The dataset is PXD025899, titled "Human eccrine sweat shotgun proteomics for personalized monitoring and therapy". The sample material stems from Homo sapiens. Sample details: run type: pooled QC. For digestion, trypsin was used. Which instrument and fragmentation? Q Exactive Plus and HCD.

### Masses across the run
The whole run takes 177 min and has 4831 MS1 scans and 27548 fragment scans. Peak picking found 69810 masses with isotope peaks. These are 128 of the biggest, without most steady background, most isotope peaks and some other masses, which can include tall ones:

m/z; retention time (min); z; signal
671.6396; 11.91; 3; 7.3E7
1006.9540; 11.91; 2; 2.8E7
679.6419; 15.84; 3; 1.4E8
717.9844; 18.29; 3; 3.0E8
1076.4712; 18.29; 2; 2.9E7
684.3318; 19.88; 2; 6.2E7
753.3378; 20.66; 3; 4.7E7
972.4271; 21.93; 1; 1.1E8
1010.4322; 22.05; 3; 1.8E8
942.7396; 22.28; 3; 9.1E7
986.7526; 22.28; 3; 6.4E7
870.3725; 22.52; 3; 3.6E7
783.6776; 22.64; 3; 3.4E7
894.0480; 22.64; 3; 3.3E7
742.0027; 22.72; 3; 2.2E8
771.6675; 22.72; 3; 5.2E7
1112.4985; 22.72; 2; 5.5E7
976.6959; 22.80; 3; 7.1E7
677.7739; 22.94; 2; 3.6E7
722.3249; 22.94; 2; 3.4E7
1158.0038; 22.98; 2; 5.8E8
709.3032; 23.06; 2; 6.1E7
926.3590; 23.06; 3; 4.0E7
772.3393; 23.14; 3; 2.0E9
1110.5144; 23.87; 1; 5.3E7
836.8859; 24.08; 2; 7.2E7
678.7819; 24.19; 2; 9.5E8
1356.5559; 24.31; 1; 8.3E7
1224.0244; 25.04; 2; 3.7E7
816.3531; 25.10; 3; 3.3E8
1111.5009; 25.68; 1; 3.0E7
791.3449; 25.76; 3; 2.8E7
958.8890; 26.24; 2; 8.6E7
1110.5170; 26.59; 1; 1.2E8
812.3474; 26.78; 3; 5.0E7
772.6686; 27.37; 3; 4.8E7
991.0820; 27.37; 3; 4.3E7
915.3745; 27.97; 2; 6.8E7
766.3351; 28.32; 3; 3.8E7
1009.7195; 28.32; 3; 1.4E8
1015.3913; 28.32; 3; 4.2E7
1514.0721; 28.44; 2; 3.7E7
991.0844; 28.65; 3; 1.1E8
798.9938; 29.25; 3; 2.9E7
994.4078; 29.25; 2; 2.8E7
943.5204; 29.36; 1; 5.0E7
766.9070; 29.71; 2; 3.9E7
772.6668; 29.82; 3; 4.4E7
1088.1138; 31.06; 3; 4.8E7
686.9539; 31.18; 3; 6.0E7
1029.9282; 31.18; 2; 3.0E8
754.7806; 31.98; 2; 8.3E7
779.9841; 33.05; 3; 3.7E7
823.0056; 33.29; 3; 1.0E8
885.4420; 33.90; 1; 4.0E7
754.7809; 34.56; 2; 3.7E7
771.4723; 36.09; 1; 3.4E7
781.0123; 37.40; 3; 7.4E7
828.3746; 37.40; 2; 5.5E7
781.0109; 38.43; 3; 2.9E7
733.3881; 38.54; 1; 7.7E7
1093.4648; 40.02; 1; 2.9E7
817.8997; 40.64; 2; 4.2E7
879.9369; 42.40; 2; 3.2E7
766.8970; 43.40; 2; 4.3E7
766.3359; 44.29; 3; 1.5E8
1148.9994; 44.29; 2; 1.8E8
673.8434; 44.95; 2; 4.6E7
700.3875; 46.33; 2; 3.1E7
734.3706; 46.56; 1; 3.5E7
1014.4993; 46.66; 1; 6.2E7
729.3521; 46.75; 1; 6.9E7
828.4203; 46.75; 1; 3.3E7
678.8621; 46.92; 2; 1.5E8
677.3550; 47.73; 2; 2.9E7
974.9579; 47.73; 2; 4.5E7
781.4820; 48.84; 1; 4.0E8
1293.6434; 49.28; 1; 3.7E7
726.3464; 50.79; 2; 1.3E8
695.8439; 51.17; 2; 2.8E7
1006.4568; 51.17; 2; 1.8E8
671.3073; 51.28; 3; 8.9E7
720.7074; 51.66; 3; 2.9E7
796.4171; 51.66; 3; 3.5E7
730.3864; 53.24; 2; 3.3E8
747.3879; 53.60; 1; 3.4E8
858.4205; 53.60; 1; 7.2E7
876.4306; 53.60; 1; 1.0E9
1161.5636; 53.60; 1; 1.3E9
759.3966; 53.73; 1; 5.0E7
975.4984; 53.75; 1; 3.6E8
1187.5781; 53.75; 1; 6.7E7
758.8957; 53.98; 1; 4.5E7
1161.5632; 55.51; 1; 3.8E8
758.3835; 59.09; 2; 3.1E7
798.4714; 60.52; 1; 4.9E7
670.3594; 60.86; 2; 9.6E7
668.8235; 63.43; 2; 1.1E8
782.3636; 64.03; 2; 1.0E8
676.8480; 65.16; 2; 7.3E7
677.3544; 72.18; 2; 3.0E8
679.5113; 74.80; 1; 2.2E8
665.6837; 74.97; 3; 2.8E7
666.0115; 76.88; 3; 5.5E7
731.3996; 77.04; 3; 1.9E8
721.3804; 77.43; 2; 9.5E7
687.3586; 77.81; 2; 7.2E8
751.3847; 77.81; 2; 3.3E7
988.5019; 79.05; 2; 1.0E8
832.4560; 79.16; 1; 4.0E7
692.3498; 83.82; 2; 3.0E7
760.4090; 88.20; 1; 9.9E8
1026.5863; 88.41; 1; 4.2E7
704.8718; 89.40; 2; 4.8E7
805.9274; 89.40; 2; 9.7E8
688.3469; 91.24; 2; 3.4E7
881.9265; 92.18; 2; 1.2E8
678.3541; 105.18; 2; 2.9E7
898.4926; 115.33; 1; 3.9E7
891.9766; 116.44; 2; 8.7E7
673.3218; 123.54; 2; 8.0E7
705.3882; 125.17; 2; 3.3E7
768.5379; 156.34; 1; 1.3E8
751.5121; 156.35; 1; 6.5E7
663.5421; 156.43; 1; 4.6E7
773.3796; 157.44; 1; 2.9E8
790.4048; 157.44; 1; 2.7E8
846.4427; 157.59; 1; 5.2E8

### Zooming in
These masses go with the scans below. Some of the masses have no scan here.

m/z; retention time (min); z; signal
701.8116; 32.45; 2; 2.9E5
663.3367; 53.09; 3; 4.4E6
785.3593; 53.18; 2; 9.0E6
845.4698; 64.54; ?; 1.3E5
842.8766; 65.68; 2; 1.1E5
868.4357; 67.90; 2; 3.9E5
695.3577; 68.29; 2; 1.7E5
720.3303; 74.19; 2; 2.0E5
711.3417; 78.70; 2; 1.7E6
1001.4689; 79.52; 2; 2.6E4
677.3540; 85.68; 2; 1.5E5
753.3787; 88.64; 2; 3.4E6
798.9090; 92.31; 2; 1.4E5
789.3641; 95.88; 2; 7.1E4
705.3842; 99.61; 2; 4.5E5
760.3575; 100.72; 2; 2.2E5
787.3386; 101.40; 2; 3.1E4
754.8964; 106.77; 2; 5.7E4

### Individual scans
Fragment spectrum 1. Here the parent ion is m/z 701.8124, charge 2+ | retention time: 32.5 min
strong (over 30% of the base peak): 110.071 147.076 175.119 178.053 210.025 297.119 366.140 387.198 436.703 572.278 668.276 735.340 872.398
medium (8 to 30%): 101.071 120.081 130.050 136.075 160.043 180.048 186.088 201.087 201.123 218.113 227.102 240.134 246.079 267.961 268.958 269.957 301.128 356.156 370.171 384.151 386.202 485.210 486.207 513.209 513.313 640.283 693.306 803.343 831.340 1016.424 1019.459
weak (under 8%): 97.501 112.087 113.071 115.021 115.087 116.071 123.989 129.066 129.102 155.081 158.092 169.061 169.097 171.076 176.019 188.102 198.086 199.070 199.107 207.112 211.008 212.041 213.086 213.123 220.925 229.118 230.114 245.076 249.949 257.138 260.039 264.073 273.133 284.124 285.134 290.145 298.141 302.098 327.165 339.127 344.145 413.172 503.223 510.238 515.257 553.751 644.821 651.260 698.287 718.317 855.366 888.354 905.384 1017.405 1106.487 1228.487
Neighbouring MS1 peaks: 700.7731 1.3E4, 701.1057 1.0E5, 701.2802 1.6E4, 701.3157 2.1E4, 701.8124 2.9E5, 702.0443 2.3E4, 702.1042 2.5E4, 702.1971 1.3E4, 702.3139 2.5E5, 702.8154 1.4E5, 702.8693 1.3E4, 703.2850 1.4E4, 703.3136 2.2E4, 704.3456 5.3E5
Likeliest peptide: [-17.0265]-QGQSFHYGQPDR
Chance of being right: 99%
Also possible: none
Fragment ions: Q immonium = 101.071; H immonium = 110.071; R-NH3 immonium = 112.087; F immonium = 120.081; Y immonium = 136.075; y1-NH3+ = 158.092; b2+ = 169.061; y1+ = 175.119; internal GQ = 186.088; internal PD = 213.086; internal FH-CO = 257.138; internal HY-CO = 273.133; internal FH = 285.134; y2+ = 290.145; b3+ = 297.119; internal HY = 301.128; a4+ = 356.156; b4-H2O+ = 366.140; y3-NH3+ = 370.171; b4+ = 384.151; y3+ = 387.198; y7++ = 436.703; internal HYGQ = 486.207; y8++ = 510.238; b5-H2O+ = 513.209; y4+ = 515.257; y9++ = 553.751; y5+ = 572.278; a6+ = 640.283; b6+ = 668.276; y6-NH3+ = 718.317; y6+ = 735.340; a7+ = 803.343; b7+ = 831.340; y7-NH3+ = 855.366; y7+ = 872.398; b8+ = 888.354; b9+ = 1016.424; y8+ = 1019.459

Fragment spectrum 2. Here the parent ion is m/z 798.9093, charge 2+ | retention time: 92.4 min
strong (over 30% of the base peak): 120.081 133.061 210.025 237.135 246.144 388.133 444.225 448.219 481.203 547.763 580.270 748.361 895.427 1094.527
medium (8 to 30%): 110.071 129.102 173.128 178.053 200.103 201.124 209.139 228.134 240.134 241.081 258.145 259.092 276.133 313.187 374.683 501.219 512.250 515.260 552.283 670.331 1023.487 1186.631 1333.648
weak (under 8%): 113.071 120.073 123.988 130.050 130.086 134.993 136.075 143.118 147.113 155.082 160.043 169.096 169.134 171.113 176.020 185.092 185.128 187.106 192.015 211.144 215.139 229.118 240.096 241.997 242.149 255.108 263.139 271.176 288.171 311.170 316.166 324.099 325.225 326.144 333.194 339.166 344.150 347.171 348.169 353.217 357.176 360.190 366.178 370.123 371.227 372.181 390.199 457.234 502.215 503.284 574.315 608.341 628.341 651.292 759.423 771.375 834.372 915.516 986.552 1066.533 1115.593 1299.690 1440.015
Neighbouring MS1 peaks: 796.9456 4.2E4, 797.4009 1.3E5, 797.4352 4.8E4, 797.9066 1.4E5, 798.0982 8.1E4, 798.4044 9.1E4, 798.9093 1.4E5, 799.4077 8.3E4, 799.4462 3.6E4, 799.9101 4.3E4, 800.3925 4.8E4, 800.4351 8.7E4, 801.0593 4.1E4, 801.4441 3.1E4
Likeliest peptide: HVEDVPAFQALGSLN
Chance of being right: 90%
Also possible: none
Fragment ions: H immonium = 110.071; F immonium = 120.081; y1+ = 133.061; internal LG-CO = 143.118; internal PA = 169.096; internal LG = 171.113; internal SL-CO = 173.128; internal AL = 185.128; internal QA = 200.103; internal SL = 201.124; a2+ = 209.139; y2-H2O+ = 228.134; y2-NH3+ = 229.118; b2+ = 237.135; internal LGS-H2O = 240.134; internal ALG = 242.149; y2+ = 246.144; internal LGS = 258.145; internal FQ = 276.133; internal QAL = 313.187; internal PAF = 316.166; internal AFQ = 347.171; b3-H2O+ = 348.169; b3+ = 366.178; internal LGSL = 371.227; y4-H2O+ = 372.181; b7++ = 374.683; y4+ = 390.199; internal PAFQ = 444.225; b8++ = 448.219; b4+ = 481.203; y5+ = 503.284; b9++ = 512.250; internal PAFQA = 515.260; b10++ = 547.763; y6+ = 574.315; b5+ = 580.270; internal PAFQAL = 628.341; b7+ = 748.361; b8+ = 895.427; b9+ = 1023.487; a10+ = 1066.533; b10+ = 1094.527; b13-H2O+ = 1333.648

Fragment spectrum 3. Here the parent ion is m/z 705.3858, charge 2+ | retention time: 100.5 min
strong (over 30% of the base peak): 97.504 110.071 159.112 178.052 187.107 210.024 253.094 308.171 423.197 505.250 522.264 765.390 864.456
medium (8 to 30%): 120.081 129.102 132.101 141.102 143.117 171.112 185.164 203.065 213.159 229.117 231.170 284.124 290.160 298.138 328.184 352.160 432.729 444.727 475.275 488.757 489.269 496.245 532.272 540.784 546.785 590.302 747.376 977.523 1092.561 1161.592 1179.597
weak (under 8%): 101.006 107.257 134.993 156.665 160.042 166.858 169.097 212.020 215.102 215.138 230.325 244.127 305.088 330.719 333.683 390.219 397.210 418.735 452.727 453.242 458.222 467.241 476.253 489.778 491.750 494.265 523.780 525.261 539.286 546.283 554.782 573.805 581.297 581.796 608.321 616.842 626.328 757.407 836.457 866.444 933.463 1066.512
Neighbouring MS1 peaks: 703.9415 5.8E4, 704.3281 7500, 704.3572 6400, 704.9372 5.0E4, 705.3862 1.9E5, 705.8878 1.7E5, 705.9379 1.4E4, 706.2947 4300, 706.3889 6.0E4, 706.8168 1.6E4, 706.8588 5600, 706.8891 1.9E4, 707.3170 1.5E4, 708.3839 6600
Likeliest peptide: AVHDVKDVLDSVL
Chance of being right: 99%
Also possible: none
Fragment ions: H immonium = 110.071; y1+ = 132.101; a2+ = 143.117; internal SV-CO = 159.112; internal SV-H2O = 169.097; b2+ = 171.112; internal SV = 187.107; internal DS = 203.065; y2-H2O+ = 213.159; internal DV = 215.102; internal LD = 229.117; y2+ = 231.170; internal KD = 244.127; internal HD = 253.094; b3-H2O+ = 290.160; b3+ = 308.171; internal DVL = 328.184; internal VHD = 352.160; b4+ = 423.197; b8++ = 432.729; internal DVKD = 458.222; b9++ = 489.269; b5+ = 522.264; b10++ = 546.785; b11-H2O++ = 581.297; b11-NH3++ = 581.796; b11++ = 590.302; b7-H2O+ = 747.376; b7+ = 765.390; a8+ = 836.457; b8+ = 864.456; b10+ = 1092.561; b11-H2O+ = 1161.592; b11+ = 1179.597

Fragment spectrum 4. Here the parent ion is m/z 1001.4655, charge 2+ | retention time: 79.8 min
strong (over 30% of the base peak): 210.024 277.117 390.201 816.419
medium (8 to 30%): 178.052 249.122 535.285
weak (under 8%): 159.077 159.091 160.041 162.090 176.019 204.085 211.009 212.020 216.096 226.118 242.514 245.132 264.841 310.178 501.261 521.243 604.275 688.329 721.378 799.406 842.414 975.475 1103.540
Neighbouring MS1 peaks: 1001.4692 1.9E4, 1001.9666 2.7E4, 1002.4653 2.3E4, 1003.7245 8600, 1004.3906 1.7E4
Likeliest peptide: [+26.0157]-SYLMTNYESAPPSPQYK
Chance of being right: 35%
Also possible: none
Fragment ions: internal SA = 159.077; internal TN = 216.096; internal PQ = 226.118; internal LM = 245.132; a2+ = 249.122; b2+ = 277.117; y2+ = 310.178; b3+ = 390.201; b4+ = 521.243; y4+ = 535.285; b5-H2O+ = 604.275; y7-NH3+ = 799.406; y7+ = 816.419; y10+ = 1103.540

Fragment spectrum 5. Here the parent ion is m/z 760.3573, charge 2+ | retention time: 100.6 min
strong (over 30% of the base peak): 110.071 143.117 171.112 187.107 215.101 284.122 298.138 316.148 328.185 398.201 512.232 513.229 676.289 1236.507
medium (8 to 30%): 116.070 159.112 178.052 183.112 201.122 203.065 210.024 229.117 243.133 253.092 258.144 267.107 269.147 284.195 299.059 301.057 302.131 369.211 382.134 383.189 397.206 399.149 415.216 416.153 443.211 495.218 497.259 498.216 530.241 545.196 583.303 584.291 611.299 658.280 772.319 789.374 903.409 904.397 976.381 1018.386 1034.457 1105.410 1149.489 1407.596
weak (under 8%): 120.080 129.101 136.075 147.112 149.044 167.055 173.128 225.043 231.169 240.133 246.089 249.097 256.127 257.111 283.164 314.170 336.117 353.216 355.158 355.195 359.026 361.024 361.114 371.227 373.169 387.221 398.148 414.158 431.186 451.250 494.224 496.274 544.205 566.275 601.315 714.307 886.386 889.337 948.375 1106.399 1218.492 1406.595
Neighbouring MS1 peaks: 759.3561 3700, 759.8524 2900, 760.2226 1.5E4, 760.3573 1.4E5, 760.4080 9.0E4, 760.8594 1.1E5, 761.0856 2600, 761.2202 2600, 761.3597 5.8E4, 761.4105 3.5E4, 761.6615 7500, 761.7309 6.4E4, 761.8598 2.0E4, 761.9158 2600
Likeliest peptide: LGLSDMNLYDHEL
Chance of being right: 99%
Also possible: none
Fragment ions: H immonium = 110.071; Y immonium = 136.075; a2+ = 143.117; b2+ = 171.112; internal GLS-H2O = 240.133; y2-H2O+ = 243.133; internal GLS = 258.144; b3+ = 284.195; internal LSD-H2O = 298.138; internal LSD = 316.148; b4-H2O+ = 353.216; internal DMN = 361.114; b4+ = 371.227; internal GLSD = 373.169; internal DHE = 382.134; y3+ = 398.201; internal YDH = 416.153; y7-H2O++ = 443.211; y4-H2O+ = 495.218; y4+ = 513.229; internal YDHE = 545.196; y5-H2O+ = 658.280; y5+ = 676.289; b7-NH3+ = 714.307; y6+ = 789.374; y7-NH3+ = 886.386; y7+ = 903.409; y8+ = 1034.457; y9+ = 1149.489; y10-H2O+ = 1218.492; y10+ = 1236.507

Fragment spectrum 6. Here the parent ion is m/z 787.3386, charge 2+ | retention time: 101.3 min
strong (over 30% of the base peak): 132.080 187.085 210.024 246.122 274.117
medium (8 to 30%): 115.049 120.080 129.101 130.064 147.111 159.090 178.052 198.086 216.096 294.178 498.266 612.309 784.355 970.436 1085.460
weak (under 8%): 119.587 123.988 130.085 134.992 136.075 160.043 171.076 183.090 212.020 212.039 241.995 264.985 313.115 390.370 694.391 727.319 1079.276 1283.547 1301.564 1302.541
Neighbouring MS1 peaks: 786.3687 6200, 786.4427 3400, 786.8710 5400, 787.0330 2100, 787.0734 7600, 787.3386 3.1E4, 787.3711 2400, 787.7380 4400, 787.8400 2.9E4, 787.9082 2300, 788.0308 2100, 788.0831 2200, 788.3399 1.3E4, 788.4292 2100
Likeliest peptide: SWNTDWGDNGFFK
Chance of being right: 99%
Also possible: none
Fragment ions: F immonium = 120.080; y1-H2O+ = 129.101; y1-NH3+ = 130.085; y1+ = 147.111; W immonium = 159.090; internal NT-H2O = 198.086; internal NT = 216.096; a2+ = 246.122; b2+ = 274.117; y2+ = 294.178; y4+ = 498.266; y5+ = 612.309; y7+ = 784.355; y8+ = 970.436; y9+ = 1085.460

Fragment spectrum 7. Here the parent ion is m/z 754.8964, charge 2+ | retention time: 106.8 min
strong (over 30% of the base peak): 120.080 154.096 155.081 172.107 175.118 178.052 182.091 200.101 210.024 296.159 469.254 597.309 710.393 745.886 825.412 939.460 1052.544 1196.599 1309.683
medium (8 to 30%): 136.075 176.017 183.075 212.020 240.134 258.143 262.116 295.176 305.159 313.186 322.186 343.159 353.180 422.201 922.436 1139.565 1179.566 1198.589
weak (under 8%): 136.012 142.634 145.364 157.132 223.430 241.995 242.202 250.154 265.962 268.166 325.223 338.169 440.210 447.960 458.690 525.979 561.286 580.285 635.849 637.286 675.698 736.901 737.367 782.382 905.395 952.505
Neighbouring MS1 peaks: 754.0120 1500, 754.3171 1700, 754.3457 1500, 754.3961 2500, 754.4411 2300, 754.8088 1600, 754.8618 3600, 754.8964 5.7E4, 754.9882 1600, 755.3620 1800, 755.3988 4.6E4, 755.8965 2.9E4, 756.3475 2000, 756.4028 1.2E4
Likeliest peptide: QALGSLNDLQFFR
Chance of being right: 99%
Also possible: none
Fragment ions: F immonium = 120.080; a2+ = 172.107; y1+ = 175.118; b2-H2O+ = 182.091; b2-NH3+ = 183.075; b2+ = 200.101; internal LGS-H2O = 240.134; internal LGS = 258.143; b3-H2O+ = 295.176; b3-NH3+ = 296.159; y2-NH3+ = 305.159; b3+ = 313.186; y2+ = 322.186; internal LND = 343.159; b4-NH3+ = 353.180; b5-NH3+ = 440.210; y3+ = 469.254; y9-H2O++ = 561.286; y4-NH3+ = 580.285; y4+ = 597.309; y5+ = 710.393; precursor-H2O++ = 745.886; y6+ = 825.412; y7-NH3+ = 922.436; y7+ = 939.460; y8+ = 1052.544; y9+ = 1139.565; y10-NH3+ = 1179.566; y10+ = 1196.599; y11+ = 1309.683

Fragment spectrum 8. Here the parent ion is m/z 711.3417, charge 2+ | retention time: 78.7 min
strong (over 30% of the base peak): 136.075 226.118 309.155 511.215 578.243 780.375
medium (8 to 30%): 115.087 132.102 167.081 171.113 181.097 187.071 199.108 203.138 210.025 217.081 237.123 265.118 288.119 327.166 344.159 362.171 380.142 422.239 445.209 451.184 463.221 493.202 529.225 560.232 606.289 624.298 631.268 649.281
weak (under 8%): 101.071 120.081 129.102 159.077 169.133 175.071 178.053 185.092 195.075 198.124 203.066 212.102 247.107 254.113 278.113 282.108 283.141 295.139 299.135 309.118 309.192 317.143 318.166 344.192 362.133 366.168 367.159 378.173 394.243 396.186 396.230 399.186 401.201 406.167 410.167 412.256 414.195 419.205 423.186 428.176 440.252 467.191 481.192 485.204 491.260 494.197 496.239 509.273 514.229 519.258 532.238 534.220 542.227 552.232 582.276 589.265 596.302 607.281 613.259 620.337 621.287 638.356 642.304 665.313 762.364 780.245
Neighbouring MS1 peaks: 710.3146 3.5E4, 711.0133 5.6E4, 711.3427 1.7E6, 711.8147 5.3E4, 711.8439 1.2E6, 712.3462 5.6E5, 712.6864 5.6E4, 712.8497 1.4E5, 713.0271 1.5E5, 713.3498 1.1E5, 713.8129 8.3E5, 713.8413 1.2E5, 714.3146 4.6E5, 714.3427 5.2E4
Likeliest peptide: DSPQTIPTYTDAL
Chance of being right: 99%
Also possible: none
Fragment ions: Q immonium = 101.071; y1+ = 132.102; Y immonium = 136.075; a2+ = 175.071; b2+ = 203.066; y2+ = 203.138; b3-H2O+ = 282.108; internal TDA = 288.119; internal PQT-H2O = 309.155; y3+ = 318.166; internal PQT = 327.166; internal PTY-H2O = 344.159; internal YTD-H2O = 362.133; internal PTY = 362.171; internal TYT = 366.168; internal YTD = 380.142; y4-H2O+ = 401.201; b4-H2O+ = 410.167; internal SPQT = 414.195; b4+ = 428.176; internal PQTI = 440.252; internal YTDA = 451.184; internal TYTD = 481.192; b5-H2O+ = 511.215; b5+ = 529.225; internal PTYTD = 578.243; y5+ = 582.276; b6-H2O+ = 624.298; b6+ = 642.304; internal PTYTDA = 649.281; y6-H2O+ = 665.313; y7-H2O+ = 762.364; y7+ = 780.375

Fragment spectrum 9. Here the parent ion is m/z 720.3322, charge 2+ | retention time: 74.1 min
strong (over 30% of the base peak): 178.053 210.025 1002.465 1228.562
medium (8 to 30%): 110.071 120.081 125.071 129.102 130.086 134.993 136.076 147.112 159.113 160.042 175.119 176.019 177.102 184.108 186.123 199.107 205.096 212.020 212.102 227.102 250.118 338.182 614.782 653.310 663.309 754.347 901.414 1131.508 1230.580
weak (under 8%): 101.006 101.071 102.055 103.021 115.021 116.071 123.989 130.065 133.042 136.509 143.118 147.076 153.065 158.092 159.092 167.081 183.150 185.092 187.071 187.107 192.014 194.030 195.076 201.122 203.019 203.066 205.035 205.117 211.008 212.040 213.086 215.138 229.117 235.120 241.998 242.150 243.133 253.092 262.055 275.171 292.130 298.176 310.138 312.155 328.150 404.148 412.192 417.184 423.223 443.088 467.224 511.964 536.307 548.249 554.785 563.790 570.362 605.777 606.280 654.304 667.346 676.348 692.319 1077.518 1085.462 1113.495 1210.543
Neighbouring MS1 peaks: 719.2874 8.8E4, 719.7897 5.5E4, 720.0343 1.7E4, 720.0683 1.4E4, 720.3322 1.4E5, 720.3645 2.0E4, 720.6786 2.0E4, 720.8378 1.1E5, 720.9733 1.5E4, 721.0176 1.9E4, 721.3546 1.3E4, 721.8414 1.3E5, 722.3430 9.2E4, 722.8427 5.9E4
Likeliest peptide: NPPETFTWEYR
Chance of being right: 99%
Also possible: none
Fragment ions: E immonium = 102.055; F immonium = 120.081; Y immonium = 136.076; y1-NH3+ = 158.092; W immonium = 159.092; y1+ = 175.119; a2+ = 184.108; b2-NH3+ = 195.076; b2+ = 212.102; b3-NH3+ = 292.130; internal PET-H2O = 310.138; internal PET = 328.150; y2+ = 338.182; y3+ = 467.224; y9-H2O++ = 605.777; y9++ = 614.782; y10-H2O++ = 654.304; y10++ = 663.309; y5+ = 754.347; y6+ = 901.414; y7+ = 1002.465; b9-NH3+ = 1085.462; y8-H2O+ = 1113.495; y8+ = 1131.508; y9-H2O+ = 1210.543; y9+ = 1228.562

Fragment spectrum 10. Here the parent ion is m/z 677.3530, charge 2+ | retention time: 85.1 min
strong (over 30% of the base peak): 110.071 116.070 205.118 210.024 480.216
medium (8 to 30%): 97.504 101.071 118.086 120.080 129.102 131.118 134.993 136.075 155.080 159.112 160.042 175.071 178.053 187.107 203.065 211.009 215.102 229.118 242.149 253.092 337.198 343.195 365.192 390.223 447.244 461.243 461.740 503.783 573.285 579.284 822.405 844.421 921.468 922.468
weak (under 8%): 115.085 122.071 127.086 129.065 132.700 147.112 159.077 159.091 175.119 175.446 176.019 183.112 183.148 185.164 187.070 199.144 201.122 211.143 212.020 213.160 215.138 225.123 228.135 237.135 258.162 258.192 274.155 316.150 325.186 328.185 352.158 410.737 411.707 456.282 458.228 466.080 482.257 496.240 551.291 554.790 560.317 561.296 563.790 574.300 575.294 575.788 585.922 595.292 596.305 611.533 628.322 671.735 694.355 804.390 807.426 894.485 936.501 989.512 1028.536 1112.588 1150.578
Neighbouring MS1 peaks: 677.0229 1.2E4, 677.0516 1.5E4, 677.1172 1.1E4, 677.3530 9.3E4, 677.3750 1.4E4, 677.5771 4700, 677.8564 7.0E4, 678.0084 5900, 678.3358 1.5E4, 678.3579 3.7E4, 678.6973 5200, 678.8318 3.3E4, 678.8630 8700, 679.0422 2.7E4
Likeliest peptide: GAVHDVKDVLDSV
Chance of being right: 99%
Also possible: none
Fragment ions: a2+ = 101.071; H immonium = 110.071; y1+ = 118.086; b2+ = 129.065; y2-H2O+ = 187.107; y2+ = 205.118; b3+ = 228.135; internal LDS = 316.150; internal DVL = 328.185; a4+ = 337.198; internal DVK = 343.195; internal VHD = 352.158; b4+ = 365.192; b8++ = 411.707; internal KDVL = 456.282; b9++ = 461.243; b5+ = 480.216; a6+ = 551.291; y10-H2O++ = 554.790; y10++ = 563.790; b11++ = 575.294; b6+ = 579.284; b8-H2O+ = 804.390; b8+ = 822.405; b9+ = 921.468; y9+ = 989.512

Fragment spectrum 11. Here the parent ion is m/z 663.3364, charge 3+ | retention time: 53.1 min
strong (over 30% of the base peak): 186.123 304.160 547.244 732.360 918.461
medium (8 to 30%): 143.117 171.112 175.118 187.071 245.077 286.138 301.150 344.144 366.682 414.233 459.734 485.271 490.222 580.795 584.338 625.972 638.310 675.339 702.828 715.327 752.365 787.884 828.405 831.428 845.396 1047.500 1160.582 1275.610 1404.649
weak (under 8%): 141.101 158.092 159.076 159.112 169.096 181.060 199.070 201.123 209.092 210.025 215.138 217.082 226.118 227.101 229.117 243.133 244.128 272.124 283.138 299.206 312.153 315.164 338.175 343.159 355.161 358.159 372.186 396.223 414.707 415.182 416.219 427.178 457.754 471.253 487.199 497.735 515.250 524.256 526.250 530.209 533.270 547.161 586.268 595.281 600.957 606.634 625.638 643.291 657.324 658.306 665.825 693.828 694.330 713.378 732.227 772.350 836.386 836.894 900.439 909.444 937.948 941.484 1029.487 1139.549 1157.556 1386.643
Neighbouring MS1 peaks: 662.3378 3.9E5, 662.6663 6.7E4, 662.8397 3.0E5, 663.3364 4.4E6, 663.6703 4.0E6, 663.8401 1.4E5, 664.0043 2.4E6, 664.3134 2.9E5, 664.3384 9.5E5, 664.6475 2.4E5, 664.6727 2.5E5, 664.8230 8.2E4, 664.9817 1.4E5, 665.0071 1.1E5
Likeliest peptide: LGKDAVEDLESVGKGGEER
Chance of being right: 99%
Also possible: none
Fragment ions: b3-H2O++ = 141.101; a2+ = 143.117; y1-NH3+ = 158.092; internal DA-CO = 159.076; b2+ = 171.112; y1+ = 175.118; internal GK = 186.123; internal DA = 187.071; internal ES-H2O = 199.070; internal VE-CO = 201.123; internal LE-CO = 215.138; internal ES = 217.082; internal VE = 229.117; internal LE = 243.133; internal KD = 244.128; internal ED = 245.077; internal DAV = 286.138; b3+ = 299.206; internal GKD = 301.150; y2+ = 304.160; internal KDA = 315.164; y6++ = 338.175; internal VED = 344.144; internal EDL = 358.159; y7++ = 366.682; internal GKDA = 372.186; b4-H2O+ = 396.223; b4+ = 414.233; b8++ = 414.707; internal DAVE = 415.182; y8++ = 416.219; y9++ = 459.734; b9++ = 471.253; b5+ = 485.271; internal EDLE = 487.199; y4+ = 490.222; y10-H2O++ = 515.250; y10++ = 524.256; y5+ = 547.244; y11++ = 580.795; b6+ = 584.338; y17+++ = 606.634; y18+++ = 625.638; y18+++ isotope = 625.972; y12++ = 638.310; b13++ = 657.324; y6-NH3+ = 658.306; y6+ = 675.339; y13-H2O++ = 693.828; y13-H2O++ isotope = 694.330; y13++ = 702.828; b7+ = 713.378; y7-NH3+ = 715.327; y7+ = 732.360; y14++ = 752.365; y15++ = 787.884; b8+ = 828.405; y8+ = 831.428; y16-H2O++ = 836.386; y16++ = 845.396; y17++ = 909.444; y9+ = 918.461; y18++ = 937.948; b9+ = 941.484; y10-H2O+ = 1029.487; y10+ = 1047.500; b11-H2O+ = 1139.549; b11+ = 1157.556; y11+ = 1160.582; y12+ = 1275.610; y13-H2O+ = 1386.643; y13+ = 1404.649

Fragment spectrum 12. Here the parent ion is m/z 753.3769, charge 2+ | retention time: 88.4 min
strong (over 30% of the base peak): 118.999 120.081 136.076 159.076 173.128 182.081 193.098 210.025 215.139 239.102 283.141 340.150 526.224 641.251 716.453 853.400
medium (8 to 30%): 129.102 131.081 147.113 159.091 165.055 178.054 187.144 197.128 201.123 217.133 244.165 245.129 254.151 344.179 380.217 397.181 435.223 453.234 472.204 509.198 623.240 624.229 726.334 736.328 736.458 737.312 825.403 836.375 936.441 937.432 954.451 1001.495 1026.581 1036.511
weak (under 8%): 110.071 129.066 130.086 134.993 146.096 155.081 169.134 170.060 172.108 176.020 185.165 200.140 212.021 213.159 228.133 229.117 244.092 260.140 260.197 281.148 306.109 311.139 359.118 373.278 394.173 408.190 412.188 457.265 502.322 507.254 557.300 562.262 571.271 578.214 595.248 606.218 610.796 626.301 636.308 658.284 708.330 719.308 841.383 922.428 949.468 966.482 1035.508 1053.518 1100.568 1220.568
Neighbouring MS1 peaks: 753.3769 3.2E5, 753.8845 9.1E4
Likeliest peptide: SLPGQNEDLVLTGY
Chance of being right: 99%
Also possible: none
Fragment ions: Y immonium = 136.076; a2+ = 173.128; y1+ = 182.081; b2+ = 201.123; y2+ = 239.102; internal PGQ = 283.141; y3+ = 340.150; internal NED = 359.118; internal PGQN = 397.181; y4-H2O+ = 435.223; y4+ = 453.234; internal NEDL = 472.204; internal PGQNE = 526.224; internal PGQNED = 641.251; b7-H2O+ = 708.330; b7+ = 726.334; b9-H2O+ = 936.441; b9-NH3+ = 937.432; b9+ = 954.451; b10-H2O+ = 1035.508; b10+ = 1053.518

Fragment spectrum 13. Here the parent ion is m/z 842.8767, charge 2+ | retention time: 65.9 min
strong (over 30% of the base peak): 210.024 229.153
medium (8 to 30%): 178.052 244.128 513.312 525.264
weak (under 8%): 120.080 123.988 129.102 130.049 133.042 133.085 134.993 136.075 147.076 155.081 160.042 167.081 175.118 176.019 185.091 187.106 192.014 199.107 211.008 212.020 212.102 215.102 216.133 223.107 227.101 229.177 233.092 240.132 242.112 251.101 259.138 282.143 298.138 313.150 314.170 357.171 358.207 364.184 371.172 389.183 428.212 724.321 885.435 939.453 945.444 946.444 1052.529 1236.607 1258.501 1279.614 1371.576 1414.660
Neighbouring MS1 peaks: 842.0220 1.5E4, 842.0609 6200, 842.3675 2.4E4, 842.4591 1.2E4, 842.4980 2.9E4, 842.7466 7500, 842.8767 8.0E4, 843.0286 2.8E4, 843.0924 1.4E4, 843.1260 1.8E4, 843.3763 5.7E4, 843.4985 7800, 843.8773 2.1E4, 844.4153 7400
Likeliest peptide: SYLMTNYESAPPSPQ
Chance of being right: 75%
Also possible: none
Fragment ions: y1-NH3+ = 130.049; Y immonium = 136.075; y1+ = 147.076; a2+ = 223.107; y2-NH3+ = 227.101; b2-H2O+ = 233.092; y2+ = 244.128; b2+ = 251.101; internal PPS = 282.143; y3-H2O+ = 313.150; b3+ = 364.184; y4+ = 428.212; y5+ = 525.264

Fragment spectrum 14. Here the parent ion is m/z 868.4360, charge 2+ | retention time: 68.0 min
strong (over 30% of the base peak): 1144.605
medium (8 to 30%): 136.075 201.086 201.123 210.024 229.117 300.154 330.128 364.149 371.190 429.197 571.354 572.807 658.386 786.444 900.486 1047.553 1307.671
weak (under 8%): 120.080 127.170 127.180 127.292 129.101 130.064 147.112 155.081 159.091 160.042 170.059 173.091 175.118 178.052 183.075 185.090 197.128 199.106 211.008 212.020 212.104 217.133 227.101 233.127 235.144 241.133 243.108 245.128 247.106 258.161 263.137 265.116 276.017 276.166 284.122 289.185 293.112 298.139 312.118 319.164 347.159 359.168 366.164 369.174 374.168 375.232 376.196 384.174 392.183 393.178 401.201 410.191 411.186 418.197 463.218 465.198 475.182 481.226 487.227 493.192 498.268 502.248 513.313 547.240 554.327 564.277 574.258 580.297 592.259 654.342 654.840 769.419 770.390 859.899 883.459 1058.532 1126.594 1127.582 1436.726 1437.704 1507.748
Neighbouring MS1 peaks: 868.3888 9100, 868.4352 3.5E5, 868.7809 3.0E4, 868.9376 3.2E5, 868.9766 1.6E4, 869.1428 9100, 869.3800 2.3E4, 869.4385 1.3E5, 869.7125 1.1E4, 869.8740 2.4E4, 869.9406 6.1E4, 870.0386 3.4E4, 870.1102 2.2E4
Likeliest peptide: VEAEYPFNQSPVVTR
Chance of being right: 99%
Also possible: none
Fragment ions: F immonium = 120.080; Y immonium = 136.075; internal EA-CO = 173.091; y1+ = 175.118; internal EA-H2O = 183.075; internal SP = 185.090; internal PV = 197.128; internal EA = 201.086; a2+ = 201.123; internal PF-CO = 217.133; b2+ = 229.117; internal NQ = 243.108; internal PF = 245.128; internal EY-CO = 265.116; y2+ = 276.166; internal EY = 293.112; b3+ = 300.154; internal EAE-H2O = 312.118; internal EAE = 330.128; internal PFN = 359.168; internal AEY = 364.149; y3+ = 375.232; a4+ = 401.201; b4-H2O+ = 411.186; b4+ = 429.197; internal PFNQ = 487.227; internal EAEY = 493.192; y5-NH3+ = 554.327; y5+ = 571.354; y10++ = 572.807; internal PFNQS = 574.258; b5+ = 592.259; y11++ = 654.342; y11++ isotope = 654.840; y6+ = 658.386; y7-NH3+ = 769.419; y7+ = 786.444; y8-NH3+ = 883.459; y8+ = 900.486; y9+ = 1047.553; y10-H2O+ = 1126.594; y10-NH3+ = 1127.582; y10+ = 1144.605; y11+ = 1307.671; y13+ = 1507.748

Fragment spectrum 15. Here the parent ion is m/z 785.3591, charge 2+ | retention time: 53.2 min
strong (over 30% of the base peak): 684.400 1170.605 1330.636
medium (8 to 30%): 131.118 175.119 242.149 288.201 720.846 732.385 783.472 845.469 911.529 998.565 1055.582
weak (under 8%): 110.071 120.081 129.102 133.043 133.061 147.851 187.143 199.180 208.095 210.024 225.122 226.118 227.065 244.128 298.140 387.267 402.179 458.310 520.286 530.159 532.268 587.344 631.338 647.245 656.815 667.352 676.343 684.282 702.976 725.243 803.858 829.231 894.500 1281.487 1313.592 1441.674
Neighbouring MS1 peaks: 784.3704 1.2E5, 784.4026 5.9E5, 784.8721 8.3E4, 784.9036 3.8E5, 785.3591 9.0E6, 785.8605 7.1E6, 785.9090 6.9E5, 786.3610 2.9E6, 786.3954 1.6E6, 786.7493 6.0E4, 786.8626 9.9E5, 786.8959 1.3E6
Likeliest peptide: DQDGDGHITVDELR
Chance of being right: 90%
Also possible: none
Fragment ions: H immonium = 110.071; y1+ = 175.119; b2-NH3+ = 227.065; y2+ = 288.201; y9++ = 520.286; y4+ = 532.268; y5+ = 631.338; b7+ = 725.243; y6+ = 732.385; y7+ = 845.469

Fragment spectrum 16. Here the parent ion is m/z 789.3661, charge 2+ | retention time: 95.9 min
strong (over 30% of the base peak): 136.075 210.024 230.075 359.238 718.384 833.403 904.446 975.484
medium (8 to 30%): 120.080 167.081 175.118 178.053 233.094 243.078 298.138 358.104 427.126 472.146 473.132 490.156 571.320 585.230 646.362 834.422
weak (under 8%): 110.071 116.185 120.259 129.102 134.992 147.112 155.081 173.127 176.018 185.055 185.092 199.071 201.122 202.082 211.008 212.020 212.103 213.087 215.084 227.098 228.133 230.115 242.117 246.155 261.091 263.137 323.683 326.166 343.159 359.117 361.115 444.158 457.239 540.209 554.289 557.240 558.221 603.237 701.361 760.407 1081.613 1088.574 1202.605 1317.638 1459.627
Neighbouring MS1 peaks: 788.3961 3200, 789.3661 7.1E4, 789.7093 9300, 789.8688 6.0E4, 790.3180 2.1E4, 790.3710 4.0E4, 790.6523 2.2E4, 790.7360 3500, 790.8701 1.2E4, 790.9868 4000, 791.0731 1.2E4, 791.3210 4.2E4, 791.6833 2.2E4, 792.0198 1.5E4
Likeliest peptide: EMDNIAADFPDLAR
Chance of being right: 99%
Also possible: none
Fragment ions: F immonium = 120.080; y1+ = 175.118; internal PD-CO = 185.092; internal DN-CO = 202.082; internal PD = 213.087; internal NI = 228.133; internal DN = 230.075; a2+ = 233.094; b2-H2O+ = 243.078; y2+ = 246.155; b2+ = 261.091; internal PDL = 326.166; internal DNI = 343.159; b3-H2O+ = 358.104; y3+ = 359.238; internal MDN = 361.115; y4-NH3+ = 457.239; b4-H2O+ = 472.146; b4-NH3+ = 473.132; b4+ = 490.156; y5-NH3+ = 554.289; y5+ = 571.320; b5-H2O+ = 585.230; b5+ = 603.237; y6-NH3+ = 701.361; y6+ = 718.384; y7+ = 833.403; y8+ = 904.446; y9+ = 975.484; y10+ = 1088.574; y11+ = 1202.605; y12+ = 1317.638

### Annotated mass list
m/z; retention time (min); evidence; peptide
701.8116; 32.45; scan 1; [-17.0265]-QGQSFHYGQPDR
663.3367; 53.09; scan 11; LGKDAVEDLESVGKGGEER
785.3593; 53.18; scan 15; DQDGDGHITVDELR
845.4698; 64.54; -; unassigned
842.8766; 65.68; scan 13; SYLMTNYESAPPSPQ (uncertain)
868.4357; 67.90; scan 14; VEAEYPFNQSPVVTR
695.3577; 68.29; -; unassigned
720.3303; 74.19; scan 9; NPPETFTWEYR
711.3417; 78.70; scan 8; DSPQTIPTYTDAL
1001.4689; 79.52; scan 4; [+26.0157]-SYLMTNYESAPPSPQYK (only a guess)
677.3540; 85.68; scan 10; GAVHDVKDVLDSV
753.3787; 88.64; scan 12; SLPGQNEDLVLTGY
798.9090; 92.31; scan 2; HVEDVPAFQALGSLN
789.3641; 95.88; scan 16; EMDNIAADFPDLAR
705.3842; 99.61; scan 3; AVHDVKDVLDSVL
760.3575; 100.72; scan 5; LGLSDMNLYDHEL
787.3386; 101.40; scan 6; SWNTDWGDNGFFK
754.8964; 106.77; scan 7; QALGSLNDLQFFR